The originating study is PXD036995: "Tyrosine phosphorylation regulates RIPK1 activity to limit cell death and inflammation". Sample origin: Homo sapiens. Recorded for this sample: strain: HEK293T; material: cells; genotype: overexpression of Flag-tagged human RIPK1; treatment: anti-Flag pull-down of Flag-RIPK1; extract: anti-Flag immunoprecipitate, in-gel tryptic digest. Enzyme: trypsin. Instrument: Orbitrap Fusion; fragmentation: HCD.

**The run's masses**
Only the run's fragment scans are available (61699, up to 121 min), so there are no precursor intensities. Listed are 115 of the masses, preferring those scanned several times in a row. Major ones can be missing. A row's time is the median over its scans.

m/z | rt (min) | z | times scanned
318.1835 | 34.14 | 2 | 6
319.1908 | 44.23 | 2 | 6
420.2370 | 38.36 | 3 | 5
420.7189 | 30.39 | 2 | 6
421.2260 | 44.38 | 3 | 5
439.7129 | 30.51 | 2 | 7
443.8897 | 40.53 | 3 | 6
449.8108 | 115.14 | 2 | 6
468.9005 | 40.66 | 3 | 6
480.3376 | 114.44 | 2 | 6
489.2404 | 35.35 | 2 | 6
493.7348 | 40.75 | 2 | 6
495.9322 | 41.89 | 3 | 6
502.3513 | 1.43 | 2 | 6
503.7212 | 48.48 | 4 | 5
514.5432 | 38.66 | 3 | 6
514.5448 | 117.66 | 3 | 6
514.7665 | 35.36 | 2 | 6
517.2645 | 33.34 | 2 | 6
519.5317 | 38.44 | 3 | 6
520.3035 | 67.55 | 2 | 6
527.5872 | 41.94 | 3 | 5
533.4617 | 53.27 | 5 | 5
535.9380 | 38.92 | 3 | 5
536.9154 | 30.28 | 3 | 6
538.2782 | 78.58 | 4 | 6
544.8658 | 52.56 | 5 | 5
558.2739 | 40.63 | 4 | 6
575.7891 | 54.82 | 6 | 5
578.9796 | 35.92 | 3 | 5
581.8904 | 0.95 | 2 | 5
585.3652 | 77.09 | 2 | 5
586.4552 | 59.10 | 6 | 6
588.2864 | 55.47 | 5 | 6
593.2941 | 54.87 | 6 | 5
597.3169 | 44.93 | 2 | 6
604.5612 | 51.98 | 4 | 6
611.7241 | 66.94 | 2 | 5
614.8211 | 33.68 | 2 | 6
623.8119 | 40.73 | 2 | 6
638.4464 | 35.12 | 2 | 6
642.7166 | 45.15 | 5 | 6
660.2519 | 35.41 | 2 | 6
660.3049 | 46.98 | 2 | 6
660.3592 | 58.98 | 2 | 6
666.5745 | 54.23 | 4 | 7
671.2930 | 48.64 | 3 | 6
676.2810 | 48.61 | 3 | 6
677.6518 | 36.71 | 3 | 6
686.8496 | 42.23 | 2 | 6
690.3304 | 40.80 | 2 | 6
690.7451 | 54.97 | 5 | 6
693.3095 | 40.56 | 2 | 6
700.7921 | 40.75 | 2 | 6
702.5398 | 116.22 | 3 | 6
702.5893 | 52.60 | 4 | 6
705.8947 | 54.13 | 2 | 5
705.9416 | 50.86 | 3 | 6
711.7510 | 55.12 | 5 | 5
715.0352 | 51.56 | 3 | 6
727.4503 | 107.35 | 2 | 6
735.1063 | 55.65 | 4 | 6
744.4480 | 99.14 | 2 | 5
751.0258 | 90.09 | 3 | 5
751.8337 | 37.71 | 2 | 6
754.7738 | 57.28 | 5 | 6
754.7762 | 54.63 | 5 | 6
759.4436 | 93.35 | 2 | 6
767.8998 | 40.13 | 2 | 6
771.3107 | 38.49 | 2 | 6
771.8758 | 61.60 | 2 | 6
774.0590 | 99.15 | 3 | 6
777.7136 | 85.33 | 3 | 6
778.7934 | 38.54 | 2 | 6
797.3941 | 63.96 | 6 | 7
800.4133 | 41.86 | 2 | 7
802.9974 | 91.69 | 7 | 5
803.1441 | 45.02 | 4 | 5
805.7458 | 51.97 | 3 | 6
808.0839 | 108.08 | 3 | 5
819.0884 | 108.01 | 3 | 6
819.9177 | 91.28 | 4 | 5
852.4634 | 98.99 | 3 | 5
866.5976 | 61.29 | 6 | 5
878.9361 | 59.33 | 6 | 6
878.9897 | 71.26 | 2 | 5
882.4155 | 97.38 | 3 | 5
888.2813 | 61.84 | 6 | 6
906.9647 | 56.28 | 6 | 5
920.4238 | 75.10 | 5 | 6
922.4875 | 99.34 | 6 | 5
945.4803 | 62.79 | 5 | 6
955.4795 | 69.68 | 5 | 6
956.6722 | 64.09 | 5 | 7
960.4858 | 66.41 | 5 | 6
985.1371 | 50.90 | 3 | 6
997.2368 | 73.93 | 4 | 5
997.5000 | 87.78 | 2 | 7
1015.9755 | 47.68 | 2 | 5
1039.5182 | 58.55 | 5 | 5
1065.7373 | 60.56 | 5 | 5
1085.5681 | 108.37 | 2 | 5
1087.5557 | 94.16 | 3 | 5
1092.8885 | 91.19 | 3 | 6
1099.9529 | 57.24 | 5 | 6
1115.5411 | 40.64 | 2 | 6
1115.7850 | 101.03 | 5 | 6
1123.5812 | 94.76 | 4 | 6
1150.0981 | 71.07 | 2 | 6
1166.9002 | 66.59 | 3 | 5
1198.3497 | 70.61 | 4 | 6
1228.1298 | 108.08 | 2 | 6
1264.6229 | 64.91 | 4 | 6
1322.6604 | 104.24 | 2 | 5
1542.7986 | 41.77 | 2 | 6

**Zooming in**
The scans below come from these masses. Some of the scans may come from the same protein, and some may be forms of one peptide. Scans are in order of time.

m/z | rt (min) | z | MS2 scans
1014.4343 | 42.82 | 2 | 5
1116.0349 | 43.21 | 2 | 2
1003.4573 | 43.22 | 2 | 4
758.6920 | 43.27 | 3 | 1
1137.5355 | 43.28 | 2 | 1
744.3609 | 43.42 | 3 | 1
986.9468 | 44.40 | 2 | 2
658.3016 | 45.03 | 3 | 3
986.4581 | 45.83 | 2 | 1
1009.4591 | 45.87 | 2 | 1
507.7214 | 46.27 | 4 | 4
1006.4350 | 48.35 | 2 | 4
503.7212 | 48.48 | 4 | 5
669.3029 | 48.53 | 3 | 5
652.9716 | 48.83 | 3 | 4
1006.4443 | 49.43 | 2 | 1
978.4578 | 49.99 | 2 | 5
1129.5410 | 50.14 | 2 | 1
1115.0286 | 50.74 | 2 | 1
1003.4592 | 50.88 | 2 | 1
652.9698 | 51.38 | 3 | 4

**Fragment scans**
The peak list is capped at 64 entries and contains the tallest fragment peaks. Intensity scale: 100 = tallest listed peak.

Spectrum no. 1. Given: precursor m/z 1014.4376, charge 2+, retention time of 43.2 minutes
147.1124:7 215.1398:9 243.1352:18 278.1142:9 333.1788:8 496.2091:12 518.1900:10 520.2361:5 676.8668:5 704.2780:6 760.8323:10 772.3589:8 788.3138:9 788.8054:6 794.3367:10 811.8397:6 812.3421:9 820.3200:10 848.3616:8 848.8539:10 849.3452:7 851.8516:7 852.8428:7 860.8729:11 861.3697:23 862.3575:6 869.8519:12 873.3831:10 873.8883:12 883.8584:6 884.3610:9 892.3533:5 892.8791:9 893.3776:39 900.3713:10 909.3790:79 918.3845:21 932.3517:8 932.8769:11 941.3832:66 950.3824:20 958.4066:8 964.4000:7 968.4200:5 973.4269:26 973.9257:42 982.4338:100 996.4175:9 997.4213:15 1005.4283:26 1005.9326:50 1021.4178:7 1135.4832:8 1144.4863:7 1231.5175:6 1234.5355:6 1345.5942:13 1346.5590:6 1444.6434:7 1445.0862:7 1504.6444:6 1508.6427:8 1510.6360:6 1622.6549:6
Peptide: not identified

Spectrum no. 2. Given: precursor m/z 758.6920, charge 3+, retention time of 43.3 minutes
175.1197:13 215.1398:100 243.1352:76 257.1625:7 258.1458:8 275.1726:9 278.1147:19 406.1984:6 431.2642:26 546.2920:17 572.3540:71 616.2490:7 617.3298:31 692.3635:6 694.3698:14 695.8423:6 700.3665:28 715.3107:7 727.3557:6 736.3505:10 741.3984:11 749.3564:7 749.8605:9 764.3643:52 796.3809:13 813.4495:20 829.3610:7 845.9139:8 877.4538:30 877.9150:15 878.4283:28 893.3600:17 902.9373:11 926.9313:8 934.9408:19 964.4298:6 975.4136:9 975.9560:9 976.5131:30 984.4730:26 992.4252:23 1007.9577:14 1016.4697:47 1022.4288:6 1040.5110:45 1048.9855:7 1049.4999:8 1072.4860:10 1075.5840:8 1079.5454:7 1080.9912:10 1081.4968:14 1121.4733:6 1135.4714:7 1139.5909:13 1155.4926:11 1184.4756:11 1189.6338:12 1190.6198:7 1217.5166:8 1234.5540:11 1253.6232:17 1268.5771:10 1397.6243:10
Peptide: LEYNYNSHNVYIM(+15.99)ADK(+27.99)QK
Probability correct: 0.90
From: Green fluorescent protein (GFP, P42212, Aequorea victoria)
What each peak is:
a2 215.1398
b2 243.1352
y2-H2O 257.1625
y2-NH3 258.1458
y2 275.1726
YN internal 278.1147
b3 406.1984
y3 431.2642
y4 546.2920
y5 617.3298
y11²⁺ 695.8423
y6-CH4SO 700.3665
y6 764.3643
y13²⁺ 796.3809
y7-CH4SO 813.4495
b13²⁺ 829.3610
y14-CH4SO²⁺ 845.9139
y7 877.4538
y14²⁺ 877.9150
y15-CH4SO²⁺ 902.9373
y15²⁺ 934.9408
y8-CH4SO 976.5131
y16-CH4SO²⁺ 984.4730
y16-NH3²⁺ 1007.9577
y16²⁺ 1016.4697
y8 1040.5110
y17-CH4SO²⁺ 1048.9855
y17-NH3²⁺ 1072.4860
y9-CH4SO 1075.5840
y17²⁺ 1080.9912
y17²⁺ 13C 1081.4968
b9 1135.4714
y9 1139.5909
y10-CH4SO 1189.6338
b10-NH3 1217.5166
b10 1234.5540
y10 1253.6232
b11 1397.6243

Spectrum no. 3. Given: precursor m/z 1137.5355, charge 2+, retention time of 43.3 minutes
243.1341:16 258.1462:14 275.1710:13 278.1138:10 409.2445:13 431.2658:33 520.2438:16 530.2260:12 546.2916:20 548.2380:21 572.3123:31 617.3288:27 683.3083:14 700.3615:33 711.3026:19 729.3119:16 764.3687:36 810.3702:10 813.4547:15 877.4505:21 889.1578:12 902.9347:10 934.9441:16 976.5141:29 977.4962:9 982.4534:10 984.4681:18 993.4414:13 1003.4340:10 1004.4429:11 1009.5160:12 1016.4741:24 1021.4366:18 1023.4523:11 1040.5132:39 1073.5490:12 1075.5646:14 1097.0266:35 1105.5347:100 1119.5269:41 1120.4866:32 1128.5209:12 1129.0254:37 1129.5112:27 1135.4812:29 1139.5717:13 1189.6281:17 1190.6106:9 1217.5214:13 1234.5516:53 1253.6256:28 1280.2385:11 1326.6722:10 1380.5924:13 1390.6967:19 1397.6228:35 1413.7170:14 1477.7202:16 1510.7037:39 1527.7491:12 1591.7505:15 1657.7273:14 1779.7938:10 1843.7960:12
The same neutral mass as scan 2, in a different charge state and at about the same time. The peaks in common include scan 2's y5, y6, y7, y8, y9, y10, y15²⁺ and y16²⁺.
Peptide: LEYNYNSHNVYIM(+15.99)ADK(+27.99)QK
Probability correct: 0.90
From: Green fluorescent protein (GFP, P42212, Aequorea victoria)
What each peak is:
b2 243.1341
y2-NH3 258.1462
y2 275.1710
YN internal 278.1138
y3 431.2658
b4 520.2438
y4 546.2916
y5 617.3288
b5 683.3083
y6-CH4SO 700.3615
y6 764.3687
y7-CH4SO 813.4547
y7 877.4505
y15-CH4SO²⁺ 902.9347
y15²⁺ 934.9441
y8-CH4SO 976.5141
y16-CH4SO²⁺ 984.4681
a8 993.4414
b8-H2O 1003.4340
b8-H2O 13C 1004.4429
y16²⁺ 1016.4741
b8 1021.4366
y8 1040.5132
prec-CH4SO²⁺ 1105.5347
prec-H2O²⁺ 1128.5209
prec-NH3²⁺ 1129.0254
b9 1135.4812
y9 1139.5717
y10-CH4SO 1189.6281
b10-NH3 1217.5214
b10 1234.5516
y10 1253.6256
b11-NH3 1380.5924
y11 1390.6967
b11 1397.6228
y12-CH4SO 1413.7170
y12 1477.7202
b12 1510.7037
y13 1591.7505
b13 1657.7273
b15 1843.7960

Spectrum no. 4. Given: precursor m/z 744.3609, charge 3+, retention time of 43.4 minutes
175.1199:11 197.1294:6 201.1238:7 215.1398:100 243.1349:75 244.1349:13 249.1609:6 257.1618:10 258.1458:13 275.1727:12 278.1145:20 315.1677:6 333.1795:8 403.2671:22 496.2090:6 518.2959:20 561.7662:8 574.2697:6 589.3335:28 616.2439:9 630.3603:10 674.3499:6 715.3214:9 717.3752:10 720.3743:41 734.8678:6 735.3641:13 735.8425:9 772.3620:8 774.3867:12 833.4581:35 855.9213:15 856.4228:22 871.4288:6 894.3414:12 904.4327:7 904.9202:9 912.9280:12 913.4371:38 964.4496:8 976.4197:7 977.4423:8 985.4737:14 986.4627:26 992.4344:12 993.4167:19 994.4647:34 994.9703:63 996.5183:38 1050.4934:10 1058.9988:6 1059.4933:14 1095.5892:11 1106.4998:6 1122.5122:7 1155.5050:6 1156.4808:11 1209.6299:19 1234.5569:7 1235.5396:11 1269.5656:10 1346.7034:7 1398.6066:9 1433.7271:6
Compared with scan 2, this peptide measures about 42.99 Da lighter. Recurring here: scan 2's b2 and y2. Shifted by that mass, divided by the ion's charge: that scan's y15²⁺ to 913.4371, y16²⁺ to 994.9703, y17²⁺ to 1059.4933.
Peptide: LEYN(+0.98)YNSHNVYIMADKQK
Probability correct: 0.95
From: Green fluorescent protein (GFP, P42212, Aequorea victoria)
What each peak is:
a2 215.1398
b2 243.1349
y2-H2O 257.1618
y2-NH3 258.1458
y2 275.1727
YN internal 278.1145
ADK internal 315.1677
y3 403.2671
y4 518.2959
y5 589.3335
y12²⁺ 717.3752
y6 720.3743
y13²⁺ 774.3867
y7 833.4581
y14²⁺ 855.9213
y14²⁺ 13C 856.4228
y15-H2O²⁺ 904.4327
y15-NH3²⁺ 904.9202
y15²⁺ 913.4371
y16-NH3²⁺ 986.4627
y16²⁺ 994.9703
y8 996.5183
y17-H2O²⁺ 1050.4934
y17²⁺ 1059.4933
y9 1095.5892
y10 1209.6299
b10 1235.5396
y11 1346.7034
b11 1398.6066
y12 1433.7271

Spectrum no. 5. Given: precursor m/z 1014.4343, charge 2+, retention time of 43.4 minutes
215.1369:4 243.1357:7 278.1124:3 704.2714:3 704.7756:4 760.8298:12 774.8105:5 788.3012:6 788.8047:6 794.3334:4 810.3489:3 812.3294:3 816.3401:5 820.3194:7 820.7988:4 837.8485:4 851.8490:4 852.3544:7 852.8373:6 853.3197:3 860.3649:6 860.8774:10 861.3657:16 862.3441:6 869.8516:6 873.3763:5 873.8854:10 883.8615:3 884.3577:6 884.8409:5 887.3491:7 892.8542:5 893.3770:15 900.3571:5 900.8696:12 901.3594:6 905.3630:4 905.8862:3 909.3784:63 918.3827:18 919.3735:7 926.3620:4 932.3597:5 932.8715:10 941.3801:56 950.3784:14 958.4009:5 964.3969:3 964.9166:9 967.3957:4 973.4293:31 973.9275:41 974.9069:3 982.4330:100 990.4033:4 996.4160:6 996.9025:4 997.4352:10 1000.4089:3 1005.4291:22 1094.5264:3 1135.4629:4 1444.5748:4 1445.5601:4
Peptide: not identified

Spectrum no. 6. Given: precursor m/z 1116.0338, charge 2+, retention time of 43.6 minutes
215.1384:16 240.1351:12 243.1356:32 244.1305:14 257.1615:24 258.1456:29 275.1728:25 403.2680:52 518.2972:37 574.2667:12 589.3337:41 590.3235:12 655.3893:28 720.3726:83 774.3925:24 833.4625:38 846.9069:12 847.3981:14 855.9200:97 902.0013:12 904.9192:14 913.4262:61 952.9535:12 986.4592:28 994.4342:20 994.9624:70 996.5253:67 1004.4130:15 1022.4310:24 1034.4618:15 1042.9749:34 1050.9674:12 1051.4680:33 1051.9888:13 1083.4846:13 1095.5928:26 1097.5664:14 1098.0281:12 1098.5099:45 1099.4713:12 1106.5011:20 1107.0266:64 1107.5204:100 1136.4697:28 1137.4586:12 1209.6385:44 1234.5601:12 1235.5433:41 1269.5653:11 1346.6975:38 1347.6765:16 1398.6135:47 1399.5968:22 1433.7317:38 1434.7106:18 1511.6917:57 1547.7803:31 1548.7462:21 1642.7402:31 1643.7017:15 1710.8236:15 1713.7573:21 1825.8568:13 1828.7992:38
Same neutral mass as scan 4, at another charge and at about the same time. Shared peaks include that scan's y9, y10, y11, y12, y13²⁺, y14²⁺, y15²⁺ and y16²⁺.
Peptide: LEYN(+0.98)YNSHNVYIMADKQK
Probability correct: 0.98
From: Green fluorescent protein (GFP, P42212, Aequorea victoria)
What each peak is:
a2 215.1384
b2 243.1356
DK internal 244.1305
y2-H2O 257.1615
y2-NH3 258.1456
y2 275.1728
y3 403.2680
y4 518.2972
y5 589.3337
y6 720.3726
y13²⁺ 774.3925
y7 833.4625
y14-H2O²⁺ 846.9069
y14-NH3²⁺ 847.3981
y14²⁺ 855.9200
y15-NH3²⁺ 904.9192
y15²⁺ 913.4262
y16-NH3²⁺ 986.4592
a8 994.4342
y16²⁺ 994.9624
y8 996.5253
b8-H2O 1004.4130
b8 1022.4310
b17-NH3²⁺ 1034.4618
b17²⁺ 1042.9749
y17-NH3²⁺ 1050.9674
y9 1095.5928
prec-H2O²⁺ 1107.0266
prec-NH3²⁺ 1107.5204
b9 1136.4697
y10 1209.6385
b10 1235.5433
y11 1346.6975
b11 1398.6135
y12 1433.7317
b12 1511.6917
y13 1547.7803
b13 1642.7402
y14 1710.8236
b14 1713.7573
y15 1825.8568
b15 1828.7992

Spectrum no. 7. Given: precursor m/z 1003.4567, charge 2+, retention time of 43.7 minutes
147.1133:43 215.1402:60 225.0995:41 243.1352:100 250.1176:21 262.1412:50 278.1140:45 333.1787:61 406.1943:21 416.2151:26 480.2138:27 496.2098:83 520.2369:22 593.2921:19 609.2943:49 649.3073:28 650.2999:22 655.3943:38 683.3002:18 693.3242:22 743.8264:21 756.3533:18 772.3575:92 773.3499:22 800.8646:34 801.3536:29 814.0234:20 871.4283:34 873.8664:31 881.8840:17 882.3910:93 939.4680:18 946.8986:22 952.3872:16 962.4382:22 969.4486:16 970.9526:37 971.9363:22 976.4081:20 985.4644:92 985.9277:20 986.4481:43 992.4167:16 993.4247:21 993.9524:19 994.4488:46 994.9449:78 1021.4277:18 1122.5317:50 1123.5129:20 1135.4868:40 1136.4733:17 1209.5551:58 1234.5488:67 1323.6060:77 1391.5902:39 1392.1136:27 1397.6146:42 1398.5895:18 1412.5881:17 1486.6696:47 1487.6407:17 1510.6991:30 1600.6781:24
Compared with scan 6, this peptide measures about 225.15 Da lighter. Shared peaks include scan 6's b2. Moved by the same mass, divided by the ion's charge: scan 6's y15²⁺ to 800.8646 (y13²⁺ here), y16²⁺ to 882.3910 (y14²⁺ here).
Peptide: LEYNYNSHNVYIM(+31.99)ADK
Probability correct: 0.90
From: Green fluorescent protein (GFP, P42212, Aequorea victoria)
What each peak is:
y1 147.1133
a2 215.1402
SH internal 225.0995
b2 243.1352
YN-CO internal 250.1176
y2 262.1412
YN internal 278.1140
y3 333.1787
b3 406.1943
y4 496.2098
b4 520.2369
y5 609.2943
b5 683.3002
y12²⁺ 743.8264
y6 772.3575
y13²⁺ 800.8646
y7 871.4283
y14-NH3²⁺ 873.8664
y14²⁺ 882.3910
y15²⁺ 946.8986
y8 985.4644
prec-H2O²⁺ 994.4488
prec-NH3²⁺ 994.9449
b8 1021.4277
y9 1122.5317
b9 1135.4868
y10 1209.5551
b10 1234.5488
y11 1323.6060
b11 1397.6146
y12 1486.6696
b12 1510.6991

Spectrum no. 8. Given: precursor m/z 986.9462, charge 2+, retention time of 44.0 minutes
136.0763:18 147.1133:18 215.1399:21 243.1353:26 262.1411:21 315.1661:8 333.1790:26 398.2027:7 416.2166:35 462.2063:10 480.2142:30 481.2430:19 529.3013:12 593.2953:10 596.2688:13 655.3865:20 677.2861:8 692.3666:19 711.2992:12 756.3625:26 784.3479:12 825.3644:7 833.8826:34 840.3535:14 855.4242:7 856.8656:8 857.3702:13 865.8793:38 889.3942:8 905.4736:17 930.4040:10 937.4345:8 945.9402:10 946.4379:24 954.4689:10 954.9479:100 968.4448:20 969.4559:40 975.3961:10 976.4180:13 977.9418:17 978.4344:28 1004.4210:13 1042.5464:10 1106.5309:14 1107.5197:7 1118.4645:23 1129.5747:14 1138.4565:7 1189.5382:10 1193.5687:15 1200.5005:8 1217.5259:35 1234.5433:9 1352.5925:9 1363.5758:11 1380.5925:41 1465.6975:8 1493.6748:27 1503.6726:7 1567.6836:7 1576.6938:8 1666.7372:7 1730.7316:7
Peptide: LEYNYN(-17.03)SHNVYIM(+15.99)ADK
Probability correct: 0.35
Runners-up: LEYN(-17.03)YNSHNVYIM(+15.99)ADK, probability 0.35
The peaks do not settle the modification site.
From: Green fluorescent protein (GFP, P42212, Aequorea victoria), if the peptide is right
What each peak is for the first candidate:
imm. Y 136.0763
y1 147.1133
a2 215.1399
b2 243.1353
y2 262.1411
y3-H2O 315.1661
y3 333.1790
y4-CH4SO 416.2166
y4-H2O 462.2063
y4 480.2142
y5-CH4SO 529.3013
y5 593.2953
y6-CH4SO 692.3666
y6 756.3625
y13²⁺ 784.3479
y14-CH4SO²⁺ 833.8826
y7 855.4242
y14-H2O²⁺ 856.8656
y14-NH3²⁺ 857.3702
y14²⁺ 865.8793
y8-CH4SO 905.4736
y15²⁺ 930.4040
prec-CH4SO²⁺ 954.9479
a8 976.4180
prec-H2O²⁺ 977.9418
prec-NH3²⁺ 978.4344
b8 1004.4210
y9 1106.5309
b9 1118.4645
y10-CH4SO 1129.5747
a10 1189.5382
y10 1193.5687
b10-NH3 1200.5005
b10 1217.5259
a11 1352.5925
b11-NH3 1363.5758
b11 1380.5925
b12 1493.6748
y13 1567.6836
y14 1730.7316

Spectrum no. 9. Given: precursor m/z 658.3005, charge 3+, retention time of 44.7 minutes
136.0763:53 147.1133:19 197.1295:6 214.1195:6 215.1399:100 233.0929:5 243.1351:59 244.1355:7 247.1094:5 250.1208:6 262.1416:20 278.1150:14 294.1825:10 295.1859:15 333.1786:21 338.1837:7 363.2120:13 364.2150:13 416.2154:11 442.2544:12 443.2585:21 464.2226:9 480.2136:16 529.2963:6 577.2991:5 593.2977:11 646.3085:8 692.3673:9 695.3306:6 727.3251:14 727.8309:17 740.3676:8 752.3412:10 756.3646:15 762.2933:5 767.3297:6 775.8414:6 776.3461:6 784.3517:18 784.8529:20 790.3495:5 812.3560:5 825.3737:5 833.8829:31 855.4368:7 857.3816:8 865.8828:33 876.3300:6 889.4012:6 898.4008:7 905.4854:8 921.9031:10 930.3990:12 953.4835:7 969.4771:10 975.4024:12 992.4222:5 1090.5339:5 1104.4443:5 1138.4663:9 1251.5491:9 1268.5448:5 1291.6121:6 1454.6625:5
Relative to scan 7, this peptide measures about 33.02 Da lighter. The peaks in common include scan 7's b2, y1, y2 and y3. Shifted by that mass, divided by the ion's charge: scan 7's y12²⁺ to 727.3251, y13²⁺ to 784.3517, y14²⁺ to 865.8828, y15²⁺ to 930.3990.
Peptide: LEYNYN(-17.03)SHNVYIM(+15.99)ADK
Probability correct: 0.60
Runners-up: LEYN(-17.03)YNSHNVYIM(+15.99)ADK, probability 0.05
The peaks do not settle the modification site.
From: Green fluorescent protein (GFP, P42212, Aequorea victoria), if the peptide is right
What each peak is for the first candidate:
imm. Y 136.0763
y1 147.1133
NV internal 214.1195
a2 215.1399
b2 243.1351
YN-CO internal 250.1208
y2 262.1416
YN internal 278.1150
y3 333.1786
y4-CH4SO 416.2154
y4 480.2136
y5 593.2977
y6-CH4SO 692.3673
y12-CH4SO²⁺ 695.3306
y12²⁺ 727.3251
y12²⁺ 13C 727.8309
y6 756.3646
y13-NH3²⁺ 775.8414
y13-NH3²⁺ 13C 776.3461
y13²⁺ 784.3517
y13²⁺ 13C 784.8529
b13-NH3²⁺ 812.3560
y14-CH4SO²⁺ 833.8829
y7 855.4368
y14²⁺ 865.8828
y15-CH4SO²⁺ 898.4008
y15²⁺ 930.3990
y8 969.4771

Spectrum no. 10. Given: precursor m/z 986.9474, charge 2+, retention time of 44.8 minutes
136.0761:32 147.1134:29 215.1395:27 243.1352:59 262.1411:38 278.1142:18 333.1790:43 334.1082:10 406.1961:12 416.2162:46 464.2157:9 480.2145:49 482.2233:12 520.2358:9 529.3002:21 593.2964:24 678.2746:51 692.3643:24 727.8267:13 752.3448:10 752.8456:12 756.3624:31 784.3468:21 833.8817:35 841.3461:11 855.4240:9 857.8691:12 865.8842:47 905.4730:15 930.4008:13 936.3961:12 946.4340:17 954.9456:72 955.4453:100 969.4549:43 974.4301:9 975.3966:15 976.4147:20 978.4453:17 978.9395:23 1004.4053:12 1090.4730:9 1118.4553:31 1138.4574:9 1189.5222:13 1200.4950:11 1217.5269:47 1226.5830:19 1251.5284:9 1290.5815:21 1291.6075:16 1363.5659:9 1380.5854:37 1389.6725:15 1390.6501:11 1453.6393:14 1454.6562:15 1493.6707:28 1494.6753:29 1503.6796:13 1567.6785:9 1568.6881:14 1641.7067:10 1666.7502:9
Compared with scan 7, this peptide measures about 33.02 Da lighter. Recurring here: that scan's b2, b3, b4, y1, y2 and y3. Moved by the same mass, divided by the ion's charge: that scan's y11 to 1290.5815, y12 to 1453.6393, y13²⁺ to 784.3468, y14²⁺ to 865.8842, y15²⁺ to 930.4008.
Peptide: LEYNYN(-17.03)SHNVYIM(+15.99)ADK
Probability correct: 0.60
Runners-up: LEYNYNSHN(-17.03)VYIM(+15.99)ADK, probability 0.10
The peaks do not settle the modification site.
From: Green fluorescent protein (GFP, P42212, Aequorea victoria), if the peptide is right
What each peak is for the first candidate:
imm. Y 136.0761
y1 147.1134
a2 215.1395
b2 243.1352
y2 262.1411
YN internal 278.1142
y3 333.1790
M(+15.99)AD internal 334.1082
b3 406.1961
y4-CH4SO 416.2162
y4 480.2145
b4 520.2358
y5-CH4SO 529.3002
y5 593.2964
y6-CH4SO 692.3643
y13-CH4SO²⁺ 752.3448
y13-CH4SO²⁺ 13C 752.8456
y6 756.3624
y13²⁺ 784.3468
y14-CH4SO²⁺ 833.8817
y7 855.4240
y14²⁺ 865.8842
y8-CH4SO 905.4730
y15²⁺ 930.4008
prec-CH4SO²⁺ 954.9456
prec-CH4SO²⁺ 13C 955.4453
y8 969.4549
a8 976.4147
prec-NH3²⁺ 978.4453
prec-NH3²⁺ 13C 978.9395
b8 1004.4053
b9 1118.4553
a10 1189.5222
b10-NH3 1200.4950
b10 1217.5269
y11-CH4SO 1226.5830
y11 1290.5815
b11-NH3 1363.5659
b11 1380.5854
y12 1453.6393
b12 1493.6707
b12 13C 1494.6753
y13-CH4SO 1503.6796
y13 1567.6785
y13 13C 1568.6881
y14-CH4SO 1666.7502

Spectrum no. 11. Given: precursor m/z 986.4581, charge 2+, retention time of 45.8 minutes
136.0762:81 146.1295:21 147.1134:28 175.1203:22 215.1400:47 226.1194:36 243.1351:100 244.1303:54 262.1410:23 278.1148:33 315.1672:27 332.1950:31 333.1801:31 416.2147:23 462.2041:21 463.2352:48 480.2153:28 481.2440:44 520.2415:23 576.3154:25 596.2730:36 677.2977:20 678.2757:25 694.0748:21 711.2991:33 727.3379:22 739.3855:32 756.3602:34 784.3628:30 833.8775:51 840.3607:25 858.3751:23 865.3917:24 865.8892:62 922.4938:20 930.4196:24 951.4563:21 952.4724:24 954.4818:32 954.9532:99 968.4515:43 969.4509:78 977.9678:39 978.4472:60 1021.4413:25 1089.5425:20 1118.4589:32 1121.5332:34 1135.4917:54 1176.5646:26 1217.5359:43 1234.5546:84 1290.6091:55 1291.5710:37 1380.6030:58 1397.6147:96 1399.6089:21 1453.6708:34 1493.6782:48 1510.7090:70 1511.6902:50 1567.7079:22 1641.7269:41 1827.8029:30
Peptide: not identified

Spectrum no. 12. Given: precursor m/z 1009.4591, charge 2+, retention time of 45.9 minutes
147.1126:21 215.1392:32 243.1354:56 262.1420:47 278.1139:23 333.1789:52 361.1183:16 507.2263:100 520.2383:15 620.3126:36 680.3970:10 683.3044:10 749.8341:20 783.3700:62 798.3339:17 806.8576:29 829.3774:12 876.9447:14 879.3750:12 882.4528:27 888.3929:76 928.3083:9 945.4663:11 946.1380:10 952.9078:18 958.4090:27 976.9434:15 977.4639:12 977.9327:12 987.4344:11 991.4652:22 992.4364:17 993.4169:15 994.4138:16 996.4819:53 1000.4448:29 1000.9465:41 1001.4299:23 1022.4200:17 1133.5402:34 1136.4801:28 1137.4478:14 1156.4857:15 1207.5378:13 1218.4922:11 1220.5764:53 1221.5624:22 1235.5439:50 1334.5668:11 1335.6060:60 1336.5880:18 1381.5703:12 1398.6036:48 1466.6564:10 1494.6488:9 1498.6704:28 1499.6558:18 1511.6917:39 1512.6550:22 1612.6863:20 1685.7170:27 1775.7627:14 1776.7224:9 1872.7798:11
Relative to scan 2, this peptide measures about 256.15 Da lighter. The peaks in common include scan 2's b2. Shifted by that mass, divided by the ion's charge: scan 2's y14²⁺ to 749.8341 (y12²⁺ here), y15²⁺ to 806.8576 (y13²⁺ here), y16²⁺ to 888.3929 (y14²⁺ here), y17²⁺ to 952.9078 (y15²⁺ here).
Peptide: LEYNYNS(+27.99)HNVYIM(+15.99)ADK
Probability correct: 0.75
From: Green fluorescent protein (GFP, P42212, Aequorea victoria), if the peptide is right
What each peak is:
y1 147.1126
a2 215.1392
b2 243.1354
y2 262.1420
y3 333.1789
b4 520.2383
b5 683.3044
y12²⁺ 749.8341
y13-NH3²⁺ 798.3339
y13²⁺ 806.8576
y14-H2O²⁺ 879.3750
y14²⁺ 888.3929
y15²⁺ 952.9078
prec-H2O²⁺ 1000.4448
prec-NH3²⁺ 1000.9465
y10 1221.5624
y11 1335.6060
y12 1498.6704
y13 1612.6863
b13 1685.7170
y14 1775.7627

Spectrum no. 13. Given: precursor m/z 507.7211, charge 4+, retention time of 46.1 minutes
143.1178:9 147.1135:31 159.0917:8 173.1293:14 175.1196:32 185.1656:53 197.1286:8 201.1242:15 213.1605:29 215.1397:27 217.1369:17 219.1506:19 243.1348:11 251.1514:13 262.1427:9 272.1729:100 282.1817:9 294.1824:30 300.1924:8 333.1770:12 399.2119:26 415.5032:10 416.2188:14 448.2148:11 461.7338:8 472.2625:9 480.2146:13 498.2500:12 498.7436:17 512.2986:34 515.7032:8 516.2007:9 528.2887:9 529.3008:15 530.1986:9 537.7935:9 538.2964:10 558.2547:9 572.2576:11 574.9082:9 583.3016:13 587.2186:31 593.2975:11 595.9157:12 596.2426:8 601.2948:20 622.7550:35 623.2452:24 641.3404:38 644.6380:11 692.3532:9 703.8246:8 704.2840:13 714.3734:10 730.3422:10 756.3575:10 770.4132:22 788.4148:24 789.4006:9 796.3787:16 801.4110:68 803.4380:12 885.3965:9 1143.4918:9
Peptide: not identified

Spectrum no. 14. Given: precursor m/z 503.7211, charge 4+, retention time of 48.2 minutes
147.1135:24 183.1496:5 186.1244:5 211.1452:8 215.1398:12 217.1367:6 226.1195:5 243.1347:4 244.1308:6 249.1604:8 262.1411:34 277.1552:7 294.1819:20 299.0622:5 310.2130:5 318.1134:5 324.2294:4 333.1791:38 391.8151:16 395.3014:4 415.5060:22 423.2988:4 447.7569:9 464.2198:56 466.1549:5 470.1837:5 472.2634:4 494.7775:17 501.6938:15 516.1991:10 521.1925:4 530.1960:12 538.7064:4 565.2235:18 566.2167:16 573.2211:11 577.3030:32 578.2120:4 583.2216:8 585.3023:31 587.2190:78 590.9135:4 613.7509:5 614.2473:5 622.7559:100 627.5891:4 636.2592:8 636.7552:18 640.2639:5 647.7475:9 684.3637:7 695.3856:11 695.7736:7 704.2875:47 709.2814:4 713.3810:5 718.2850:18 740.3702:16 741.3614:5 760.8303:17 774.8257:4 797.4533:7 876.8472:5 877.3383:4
Relative to scan 7, this peptide measures about 5.96 Da heavier. Recurring here: that scan's y1, y2 and y3.
Peptide: LEYNYNSHNVYIMADK plus a calcium ion in place of two protons (+37.947 Da), site not determined
Probability correct: 0.90
From: Green fluorescent protein (GFP, P42212, Aequorea victoria)
What each peak is:
y1 147.1135
y2-H2O 244.1308
y2 262.1411
MAD internal 318.1134
y3 333.1791
y4 464.2198
b8-H2O²⁺ 521.1925
b8²⁺ 530.1960
y5 577.3030
b9-H2O²⁺ 578.2120
b9²⁺ 587.2190
b10²⁺ 636.7552
b11-H2O²⁺ 709.2814
b11²⁺ 718.2850
y6 740.3702
b12²⁺ 774.8257

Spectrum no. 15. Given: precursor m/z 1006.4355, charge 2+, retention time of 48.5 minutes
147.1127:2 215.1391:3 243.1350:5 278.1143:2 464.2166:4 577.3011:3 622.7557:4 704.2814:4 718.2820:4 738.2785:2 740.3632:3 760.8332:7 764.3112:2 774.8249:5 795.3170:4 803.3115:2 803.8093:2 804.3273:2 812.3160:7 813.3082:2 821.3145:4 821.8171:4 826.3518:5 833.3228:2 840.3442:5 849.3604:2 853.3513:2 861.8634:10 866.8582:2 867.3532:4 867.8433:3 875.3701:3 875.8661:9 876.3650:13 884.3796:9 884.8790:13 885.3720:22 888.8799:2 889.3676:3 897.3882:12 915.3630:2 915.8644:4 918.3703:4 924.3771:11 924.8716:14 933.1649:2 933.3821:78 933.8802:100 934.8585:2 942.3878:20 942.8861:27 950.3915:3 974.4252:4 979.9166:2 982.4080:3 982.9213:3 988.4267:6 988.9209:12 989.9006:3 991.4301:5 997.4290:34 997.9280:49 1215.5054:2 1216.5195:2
Peptide: no confident match

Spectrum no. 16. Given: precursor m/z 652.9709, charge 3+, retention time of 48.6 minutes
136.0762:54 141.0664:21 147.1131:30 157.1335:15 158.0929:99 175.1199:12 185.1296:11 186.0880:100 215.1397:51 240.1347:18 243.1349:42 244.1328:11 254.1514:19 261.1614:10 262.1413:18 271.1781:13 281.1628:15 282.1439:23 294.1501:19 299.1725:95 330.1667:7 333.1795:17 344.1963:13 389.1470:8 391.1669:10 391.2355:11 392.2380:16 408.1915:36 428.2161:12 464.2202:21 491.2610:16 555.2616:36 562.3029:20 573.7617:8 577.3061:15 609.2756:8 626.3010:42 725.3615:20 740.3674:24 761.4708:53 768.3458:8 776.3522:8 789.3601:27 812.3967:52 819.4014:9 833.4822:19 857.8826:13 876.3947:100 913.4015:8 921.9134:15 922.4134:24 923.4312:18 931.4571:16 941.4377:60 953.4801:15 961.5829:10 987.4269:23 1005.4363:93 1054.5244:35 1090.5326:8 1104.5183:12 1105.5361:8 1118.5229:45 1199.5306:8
Peptide: LEYN(-17.03)YNSHNVYIMADK
Probability correct: 0.35
Runners-up: LEYNYN(-17.03)SHNVYIMADK, probability 0.35
The peaks do not settle the modification site.
From: Green fluorescent protein (GFP, P42212, Aequorea victoria), if the peptide is right
What each peak is for the first candidate:
imm. Y 136.0762
y1 147.1131
a2 215.1397
b2 243.1349
y2-H2O 244.1328
y2 262.1413
y3 333.1795
y4 464.2202
y5 577.3061
b10²⁺ 609.2756
y6 740.3674
y13²⁺ 776.3522
y14²⁺ 857.8826
y15-H2O²⁺ 913.4015
y15²⁺ 922.4134
y8 953.4801
y9 1090.5326
b10-H2O 1199.5306

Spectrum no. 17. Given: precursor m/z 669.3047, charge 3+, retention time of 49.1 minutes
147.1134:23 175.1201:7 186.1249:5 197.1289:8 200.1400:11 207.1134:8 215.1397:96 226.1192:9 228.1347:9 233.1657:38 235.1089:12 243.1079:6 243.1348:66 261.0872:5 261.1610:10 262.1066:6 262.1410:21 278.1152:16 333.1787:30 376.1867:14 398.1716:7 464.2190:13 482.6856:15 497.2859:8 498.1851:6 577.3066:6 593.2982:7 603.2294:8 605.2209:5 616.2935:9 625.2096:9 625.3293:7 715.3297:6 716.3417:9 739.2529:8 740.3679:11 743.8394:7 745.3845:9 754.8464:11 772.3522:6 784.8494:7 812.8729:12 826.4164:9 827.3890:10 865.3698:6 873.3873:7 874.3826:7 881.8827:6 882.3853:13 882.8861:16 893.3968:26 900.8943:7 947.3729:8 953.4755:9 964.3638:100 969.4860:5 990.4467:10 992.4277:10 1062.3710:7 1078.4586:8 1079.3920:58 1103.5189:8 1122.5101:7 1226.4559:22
Same neutral mass as scan 7, in a different charge state, but 5 min later. A modification may sit on another residue here, which would move the fragments between the two sites. The peaks in common include scan 7's b2, y1, y2, y3, y12²⁺ and y14²⁺.
Peptide: LEYNYNSH(+15.99)NVYIM(+15.99)ADK
Probability correct: 0.65
From: Green fluorescent protein (GFP, P42212, Aequorea victoria), if the peptide is right
What each peak is:
y1 147.1134
a2 215.1397
b2 243.1348
y2 262.1410
y3 333.1787
y5 593.2982
y12²⁺ 743.8394
b12-H2O²⁺ 754.8464
y14-H2O²⁺ 873.3873
y14²⁺ 882.3853
y14²⁺ 13C 882.8861

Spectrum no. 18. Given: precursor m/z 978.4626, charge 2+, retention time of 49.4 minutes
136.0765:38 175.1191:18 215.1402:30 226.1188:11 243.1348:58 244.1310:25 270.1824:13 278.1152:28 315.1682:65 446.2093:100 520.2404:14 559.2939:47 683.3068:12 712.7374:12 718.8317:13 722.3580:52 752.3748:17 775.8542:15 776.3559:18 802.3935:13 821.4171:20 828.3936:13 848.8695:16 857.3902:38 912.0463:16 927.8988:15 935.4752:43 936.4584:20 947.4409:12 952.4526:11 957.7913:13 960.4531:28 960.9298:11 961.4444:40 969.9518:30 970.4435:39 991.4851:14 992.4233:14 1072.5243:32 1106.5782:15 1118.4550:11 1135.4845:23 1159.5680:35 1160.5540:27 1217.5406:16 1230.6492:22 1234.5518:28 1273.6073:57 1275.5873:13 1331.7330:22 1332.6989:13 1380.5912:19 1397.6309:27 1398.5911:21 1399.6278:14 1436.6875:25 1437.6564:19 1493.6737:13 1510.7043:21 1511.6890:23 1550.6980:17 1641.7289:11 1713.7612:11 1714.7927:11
Relative to scan 7, the neutral mass is about 49.99 Da lighter. Shared peaks include scan 7's b2, b4, b5, b9, b10, b11 and b12. Moved by the same mass: scan 7's y5 to 559.2939, y6 to 722.3580, y8 to 935.4752, y9 to 1072.5243, y10 to 1159.5680.
Peptide: LEYNYNSHNVYIMAD(-18.01)K
Probability correct: 0.90
From: Green fluorescent protein (GFP, P42212, Aequorea victoria)
What each peak is:
imm. Y 136.0765
a2 215.1402
y2-H2O 226.1188
b2 243.1348
y2 244.1310
YN internal 278.1152
y3 315.1682
y4 446.2093
b4 520.2404
y5 559.2939
b5 683.3068
y12²⁺ 718.8317
y6 722.3580
y13²⁺ 775.8542
y13²⁺ 13C 776.3559
y7 821.4171
y14-NH3²⁺ 848.8695
y14²⁺ 857.3902
y8 935.4752
prec-NH3²⁺ 969.9518
y9 1072.5243
b9-NH3 1118.4550
b9 1135.4845
y10 1159.5680
b10-NH3 1217.5406
b10 1234.5518
y11 1273.6073
b11-NH3 1380.5912
b11 1397.6309
y12 1436.6875
b12-NH3 1493.6737
b12 1510.7043
y13 1550.6980
b13 1641.7289
y14 1713.7612

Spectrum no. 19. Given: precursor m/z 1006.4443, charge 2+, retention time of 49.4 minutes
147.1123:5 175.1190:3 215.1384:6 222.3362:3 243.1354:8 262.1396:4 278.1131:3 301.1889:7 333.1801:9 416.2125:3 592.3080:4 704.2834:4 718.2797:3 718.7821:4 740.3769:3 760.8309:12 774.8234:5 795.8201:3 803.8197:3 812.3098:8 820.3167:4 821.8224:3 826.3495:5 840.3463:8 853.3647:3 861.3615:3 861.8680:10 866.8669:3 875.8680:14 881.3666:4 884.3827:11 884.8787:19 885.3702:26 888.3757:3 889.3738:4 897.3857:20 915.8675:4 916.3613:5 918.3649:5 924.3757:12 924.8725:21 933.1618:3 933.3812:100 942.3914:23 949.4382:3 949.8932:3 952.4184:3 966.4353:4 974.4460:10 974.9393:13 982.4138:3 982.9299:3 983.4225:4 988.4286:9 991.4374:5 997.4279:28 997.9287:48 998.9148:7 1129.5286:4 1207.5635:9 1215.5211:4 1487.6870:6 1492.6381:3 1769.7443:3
Peptide: no reliable match

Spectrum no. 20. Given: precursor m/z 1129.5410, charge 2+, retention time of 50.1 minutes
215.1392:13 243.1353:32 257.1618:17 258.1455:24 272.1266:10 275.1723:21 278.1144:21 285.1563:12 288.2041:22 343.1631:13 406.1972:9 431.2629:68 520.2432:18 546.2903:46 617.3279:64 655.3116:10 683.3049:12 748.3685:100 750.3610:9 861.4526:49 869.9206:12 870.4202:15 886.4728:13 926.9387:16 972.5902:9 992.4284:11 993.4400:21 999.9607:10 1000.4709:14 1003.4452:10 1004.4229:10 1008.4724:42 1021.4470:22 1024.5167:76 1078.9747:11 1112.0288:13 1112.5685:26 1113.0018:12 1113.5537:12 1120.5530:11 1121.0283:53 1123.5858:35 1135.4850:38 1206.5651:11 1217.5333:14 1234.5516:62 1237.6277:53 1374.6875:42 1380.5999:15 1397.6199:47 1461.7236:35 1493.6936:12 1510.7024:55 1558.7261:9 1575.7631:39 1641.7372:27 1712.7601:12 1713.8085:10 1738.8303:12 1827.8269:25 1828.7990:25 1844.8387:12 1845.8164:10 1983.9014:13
Compared with scan 2, this peptide measures about 15.99 Da lighter. Shared peaks include scan 2's b3, b9, b10, b11, y2, y3, y4 and y5. Shifted by that mass: that scan's y6 to 748.3685, y7 to 861.4526, y8 to 1024.5167, y9 to 1123.5858, y10 to 1237.6277.
Peptide: LEYNYNSHNVYIMADK(+27.99)QK
Probability correct: 0.90
From: Green fluorescent protein (GFP, P42212, Aequorea victoria)
What each peak is:
a2 215.1392
b2 243.1353
y2-H2O 257.1618
y2-NH3 258.1455
DK(+27.99) internal 272.1266
y2 275.1723
YN internal 278.1144
K(+27.99)Q internal 285.1563
ADK(+27.99) internal 343.1631
b3 406.1972
y3 431.2629
b4 520.2432
y4 546.2903
y5 617.3279
a5 655.3116
b5 683.3049
y6 748.3685
y7 861.4526
y14²⁺ 869.9206
y14²⁺ 13C 870.4202
y15²⁺ 926.9387
a8 993.4400
y16-NH3²⁺ 999.9607
y16-NH3²⁺ 13C 1000.4709
b8-NH3 1004.4229
y16²⁺ 1008.4724
b8 1021.4470
y8 1024.5167
prec-NH3²⁺ 1121.0283
y9 1123.5858
b9 1135.4850
a10 1206.5651
b10-NH3 1217.5333
b10 1234.5516
y10 1237.6277
y11 1374.6875
b11-NH3 1380.5999
b11 1397.6199
y12 1461.7236
b12 1510.7024
y13-NH3 1558.7261
y13 1575.7631
b13 1641.7372
y14 1738.8303
b16 1983.9014

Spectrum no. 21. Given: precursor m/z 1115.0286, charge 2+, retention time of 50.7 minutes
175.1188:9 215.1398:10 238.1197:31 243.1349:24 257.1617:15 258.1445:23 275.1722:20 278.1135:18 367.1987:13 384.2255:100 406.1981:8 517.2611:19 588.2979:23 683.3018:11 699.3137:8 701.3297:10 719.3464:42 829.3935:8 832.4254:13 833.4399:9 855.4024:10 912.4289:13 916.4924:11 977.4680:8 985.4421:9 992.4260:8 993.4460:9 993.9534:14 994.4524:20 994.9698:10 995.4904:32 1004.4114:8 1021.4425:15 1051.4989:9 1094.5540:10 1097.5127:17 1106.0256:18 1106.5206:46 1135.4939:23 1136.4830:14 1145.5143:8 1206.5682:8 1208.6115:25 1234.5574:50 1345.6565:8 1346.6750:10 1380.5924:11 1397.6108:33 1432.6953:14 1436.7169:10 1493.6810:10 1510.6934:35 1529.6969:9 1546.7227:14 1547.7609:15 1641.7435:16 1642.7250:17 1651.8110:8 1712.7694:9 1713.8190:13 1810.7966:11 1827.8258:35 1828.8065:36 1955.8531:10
Peptide: unknown

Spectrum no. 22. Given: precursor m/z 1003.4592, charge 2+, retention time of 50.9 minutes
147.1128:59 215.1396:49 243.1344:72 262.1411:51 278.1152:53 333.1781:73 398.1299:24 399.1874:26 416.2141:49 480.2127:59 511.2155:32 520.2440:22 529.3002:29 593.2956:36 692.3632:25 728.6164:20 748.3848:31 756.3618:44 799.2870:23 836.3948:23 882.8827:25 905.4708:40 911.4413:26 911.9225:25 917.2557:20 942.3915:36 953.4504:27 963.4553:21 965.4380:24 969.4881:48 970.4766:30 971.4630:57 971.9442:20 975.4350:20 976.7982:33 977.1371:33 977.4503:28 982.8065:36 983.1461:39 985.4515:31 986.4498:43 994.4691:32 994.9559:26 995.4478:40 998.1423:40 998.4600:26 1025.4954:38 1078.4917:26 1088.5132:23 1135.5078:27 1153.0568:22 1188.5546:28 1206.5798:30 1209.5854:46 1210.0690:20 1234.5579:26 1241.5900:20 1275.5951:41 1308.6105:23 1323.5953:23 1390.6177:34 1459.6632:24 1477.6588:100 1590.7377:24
Same precursor as scan 7, but 7 min later. A modification may sit on another residue here, which would move the fragments between the two sites. Shared peaks include that scan's b2, b4, y1, y2, y3 and y11.
Peptide: LEYNYNSH(+15.99)NVYIM(+15.99)ADK
Probability correct: 0.70
From: Green fluorescent protein (GFP, P42212, Aequorea victoria), if the peptide is right
What each peak is:
y1 147.1128
a2 215.1396
b2 243.1344
y2 262.1411
y3 333.1781
y4-CH4SO 416.2141
y4 480.2127
b4 520.2440
y5-CH4SO 529.3002
y5 593.2956
y6-CH4SO 692.3632
y6 756.3618
y8-CH4SO 905.4708
y8 969.4881
prec-NH3²⁺ 994.9559
y11 1323.5953

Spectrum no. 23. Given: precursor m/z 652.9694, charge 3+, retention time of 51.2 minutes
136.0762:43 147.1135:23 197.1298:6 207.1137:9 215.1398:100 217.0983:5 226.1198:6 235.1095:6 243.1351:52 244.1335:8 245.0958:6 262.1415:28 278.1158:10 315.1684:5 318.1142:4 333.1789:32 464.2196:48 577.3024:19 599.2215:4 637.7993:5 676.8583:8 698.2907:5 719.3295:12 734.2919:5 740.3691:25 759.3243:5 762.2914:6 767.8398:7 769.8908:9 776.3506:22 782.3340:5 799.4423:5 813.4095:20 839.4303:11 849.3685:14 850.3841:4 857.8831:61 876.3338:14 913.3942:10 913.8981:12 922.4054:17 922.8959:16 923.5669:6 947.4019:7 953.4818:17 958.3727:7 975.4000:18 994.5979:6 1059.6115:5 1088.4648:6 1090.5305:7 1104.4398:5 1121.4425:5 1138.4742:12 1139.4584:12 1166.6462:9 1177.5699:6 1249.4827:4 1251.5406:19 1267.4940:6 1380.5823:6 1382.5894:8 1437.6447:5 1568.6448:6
Relative to scan 18, the neutral mass is about 0.98 Da heavier. The peaks in common include that scan's b2. Shifted by that mass, divided by the ion's charge: scan 18's y12 to 1437.6447, y12²⁺ to 719.3295, y13²⁺ to 776.3506, y14²⁺ to 857.8831.
Peptide: LEYNYN(-17.03)SHNVYIMADK
Probability correct: 0.75
From: Green fluorescent protein (GFP, P42212, Aequorea victoria), if the peptide is right
What each peak is:
imm. Y 136.0762
y1 147.1135
a2 215.1398
b2 243.1351
y2-H2O 244.1335
y2 262.1415
YN internal 278.1158
y3-H2O 315.1684
MAD internal 318.1142
y3 333.1789
y4 464.2196
y5 577.3024
y11²⁺ 637.7993
y12²⁺ 719.3295
y6 740.3691
y13-NH3²⁺ 767.8398
y13²⁺ 776.3506
y7 839.4303
y14-NH3²⁺ 849.3685
y14²⁺ 857.8831
y15-H2O²⁺ 913.3942
y15-NH3²⁺ 913.8981
y15²⁺ 922.4054
y8 953.4818
y9 1090.5305
y10 1177.5699
b11 1380.5823
y12 1437.6447

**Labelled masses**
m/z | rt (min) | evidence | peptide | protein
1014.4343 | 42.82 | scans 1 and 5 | no label | -
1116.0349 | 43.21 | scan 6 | LEYN(+0.98)YNSHNVYIMADKQK | GFP
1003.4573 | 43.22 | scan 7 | LEYNYNSHNVYIM(+31.99)ADK | GFP
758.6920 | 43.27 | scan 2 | LEYNYNSHNVYIM(+15.99)ADK(+27.99)QK | GFP
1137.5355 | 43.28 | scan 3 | LEYNYNSHNVYIM(+15.99)ADK(+27.99)QK | GFP
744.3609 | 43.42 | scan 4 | LEYN(+0.98)YNSHNVYIMADKQK | GFP
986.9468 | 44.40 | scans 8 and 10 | LEYNYN(-17.03)SHNVYIM(+15.99)ADK (uncertain) | GFP, if the peptide is right
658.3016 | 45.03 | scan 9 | LEYNYN(-17.03)SHNVYIM(+15.99)ADK (uncertain) | GFP, if the peptide is right
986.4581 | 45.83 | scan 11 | no label | -
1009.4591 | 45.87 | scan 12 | LEYNYNS(+27.99)HNVYIM(+15.99)ADK (uncertain) | GFP, if the peptide is right
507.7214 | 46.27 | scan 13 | no label | -
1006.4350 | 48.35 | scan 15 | no label | -
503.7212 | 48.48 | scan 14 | LEYNYNSHNVYIMADK + a calcium ion in place of two protons (+37.947 Da) (site open) | GFP
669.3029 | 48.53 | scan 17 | LEYNYNSH(+15.99)NVYIM(+15.99)ADK (uncertain) | GFP, if the peptide is right
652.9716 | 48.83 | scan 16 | LEYN(-17.03)YNSHNVYIMADK (only a guess) | GFP, if the peptide is right
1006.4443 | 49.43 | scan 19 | no label | -
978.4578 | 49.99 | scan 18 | LEYNYNSHNVYIMAD(-18.01)K | GFP
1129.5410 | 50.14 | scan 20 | LEYNYNSHNVYIMADK(+27.99)QK | GFP
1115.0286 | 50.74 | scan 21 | no label | -
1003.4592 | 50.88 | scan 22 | LEYNYNSH(+15.99)NVYIM(+15.99)ADK (uncertain) | GFP, if the peptide is right
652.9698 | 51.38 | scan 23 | LEYNYN(-17.03)SHNVYIMADK (uncertain) | GFP, if the peptide is right

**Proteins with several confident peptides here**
- Scans 2, 3, 4, 6, 7, 14, 18 and 20: 2 peptides of Green fluorescent protein (GFP, P42212, Aequorea victoria). These scans cover residues 141-158 of its 238 residues. Scans 8, 9, 10, 12, 16, 17, 22 and 23 may belong here too.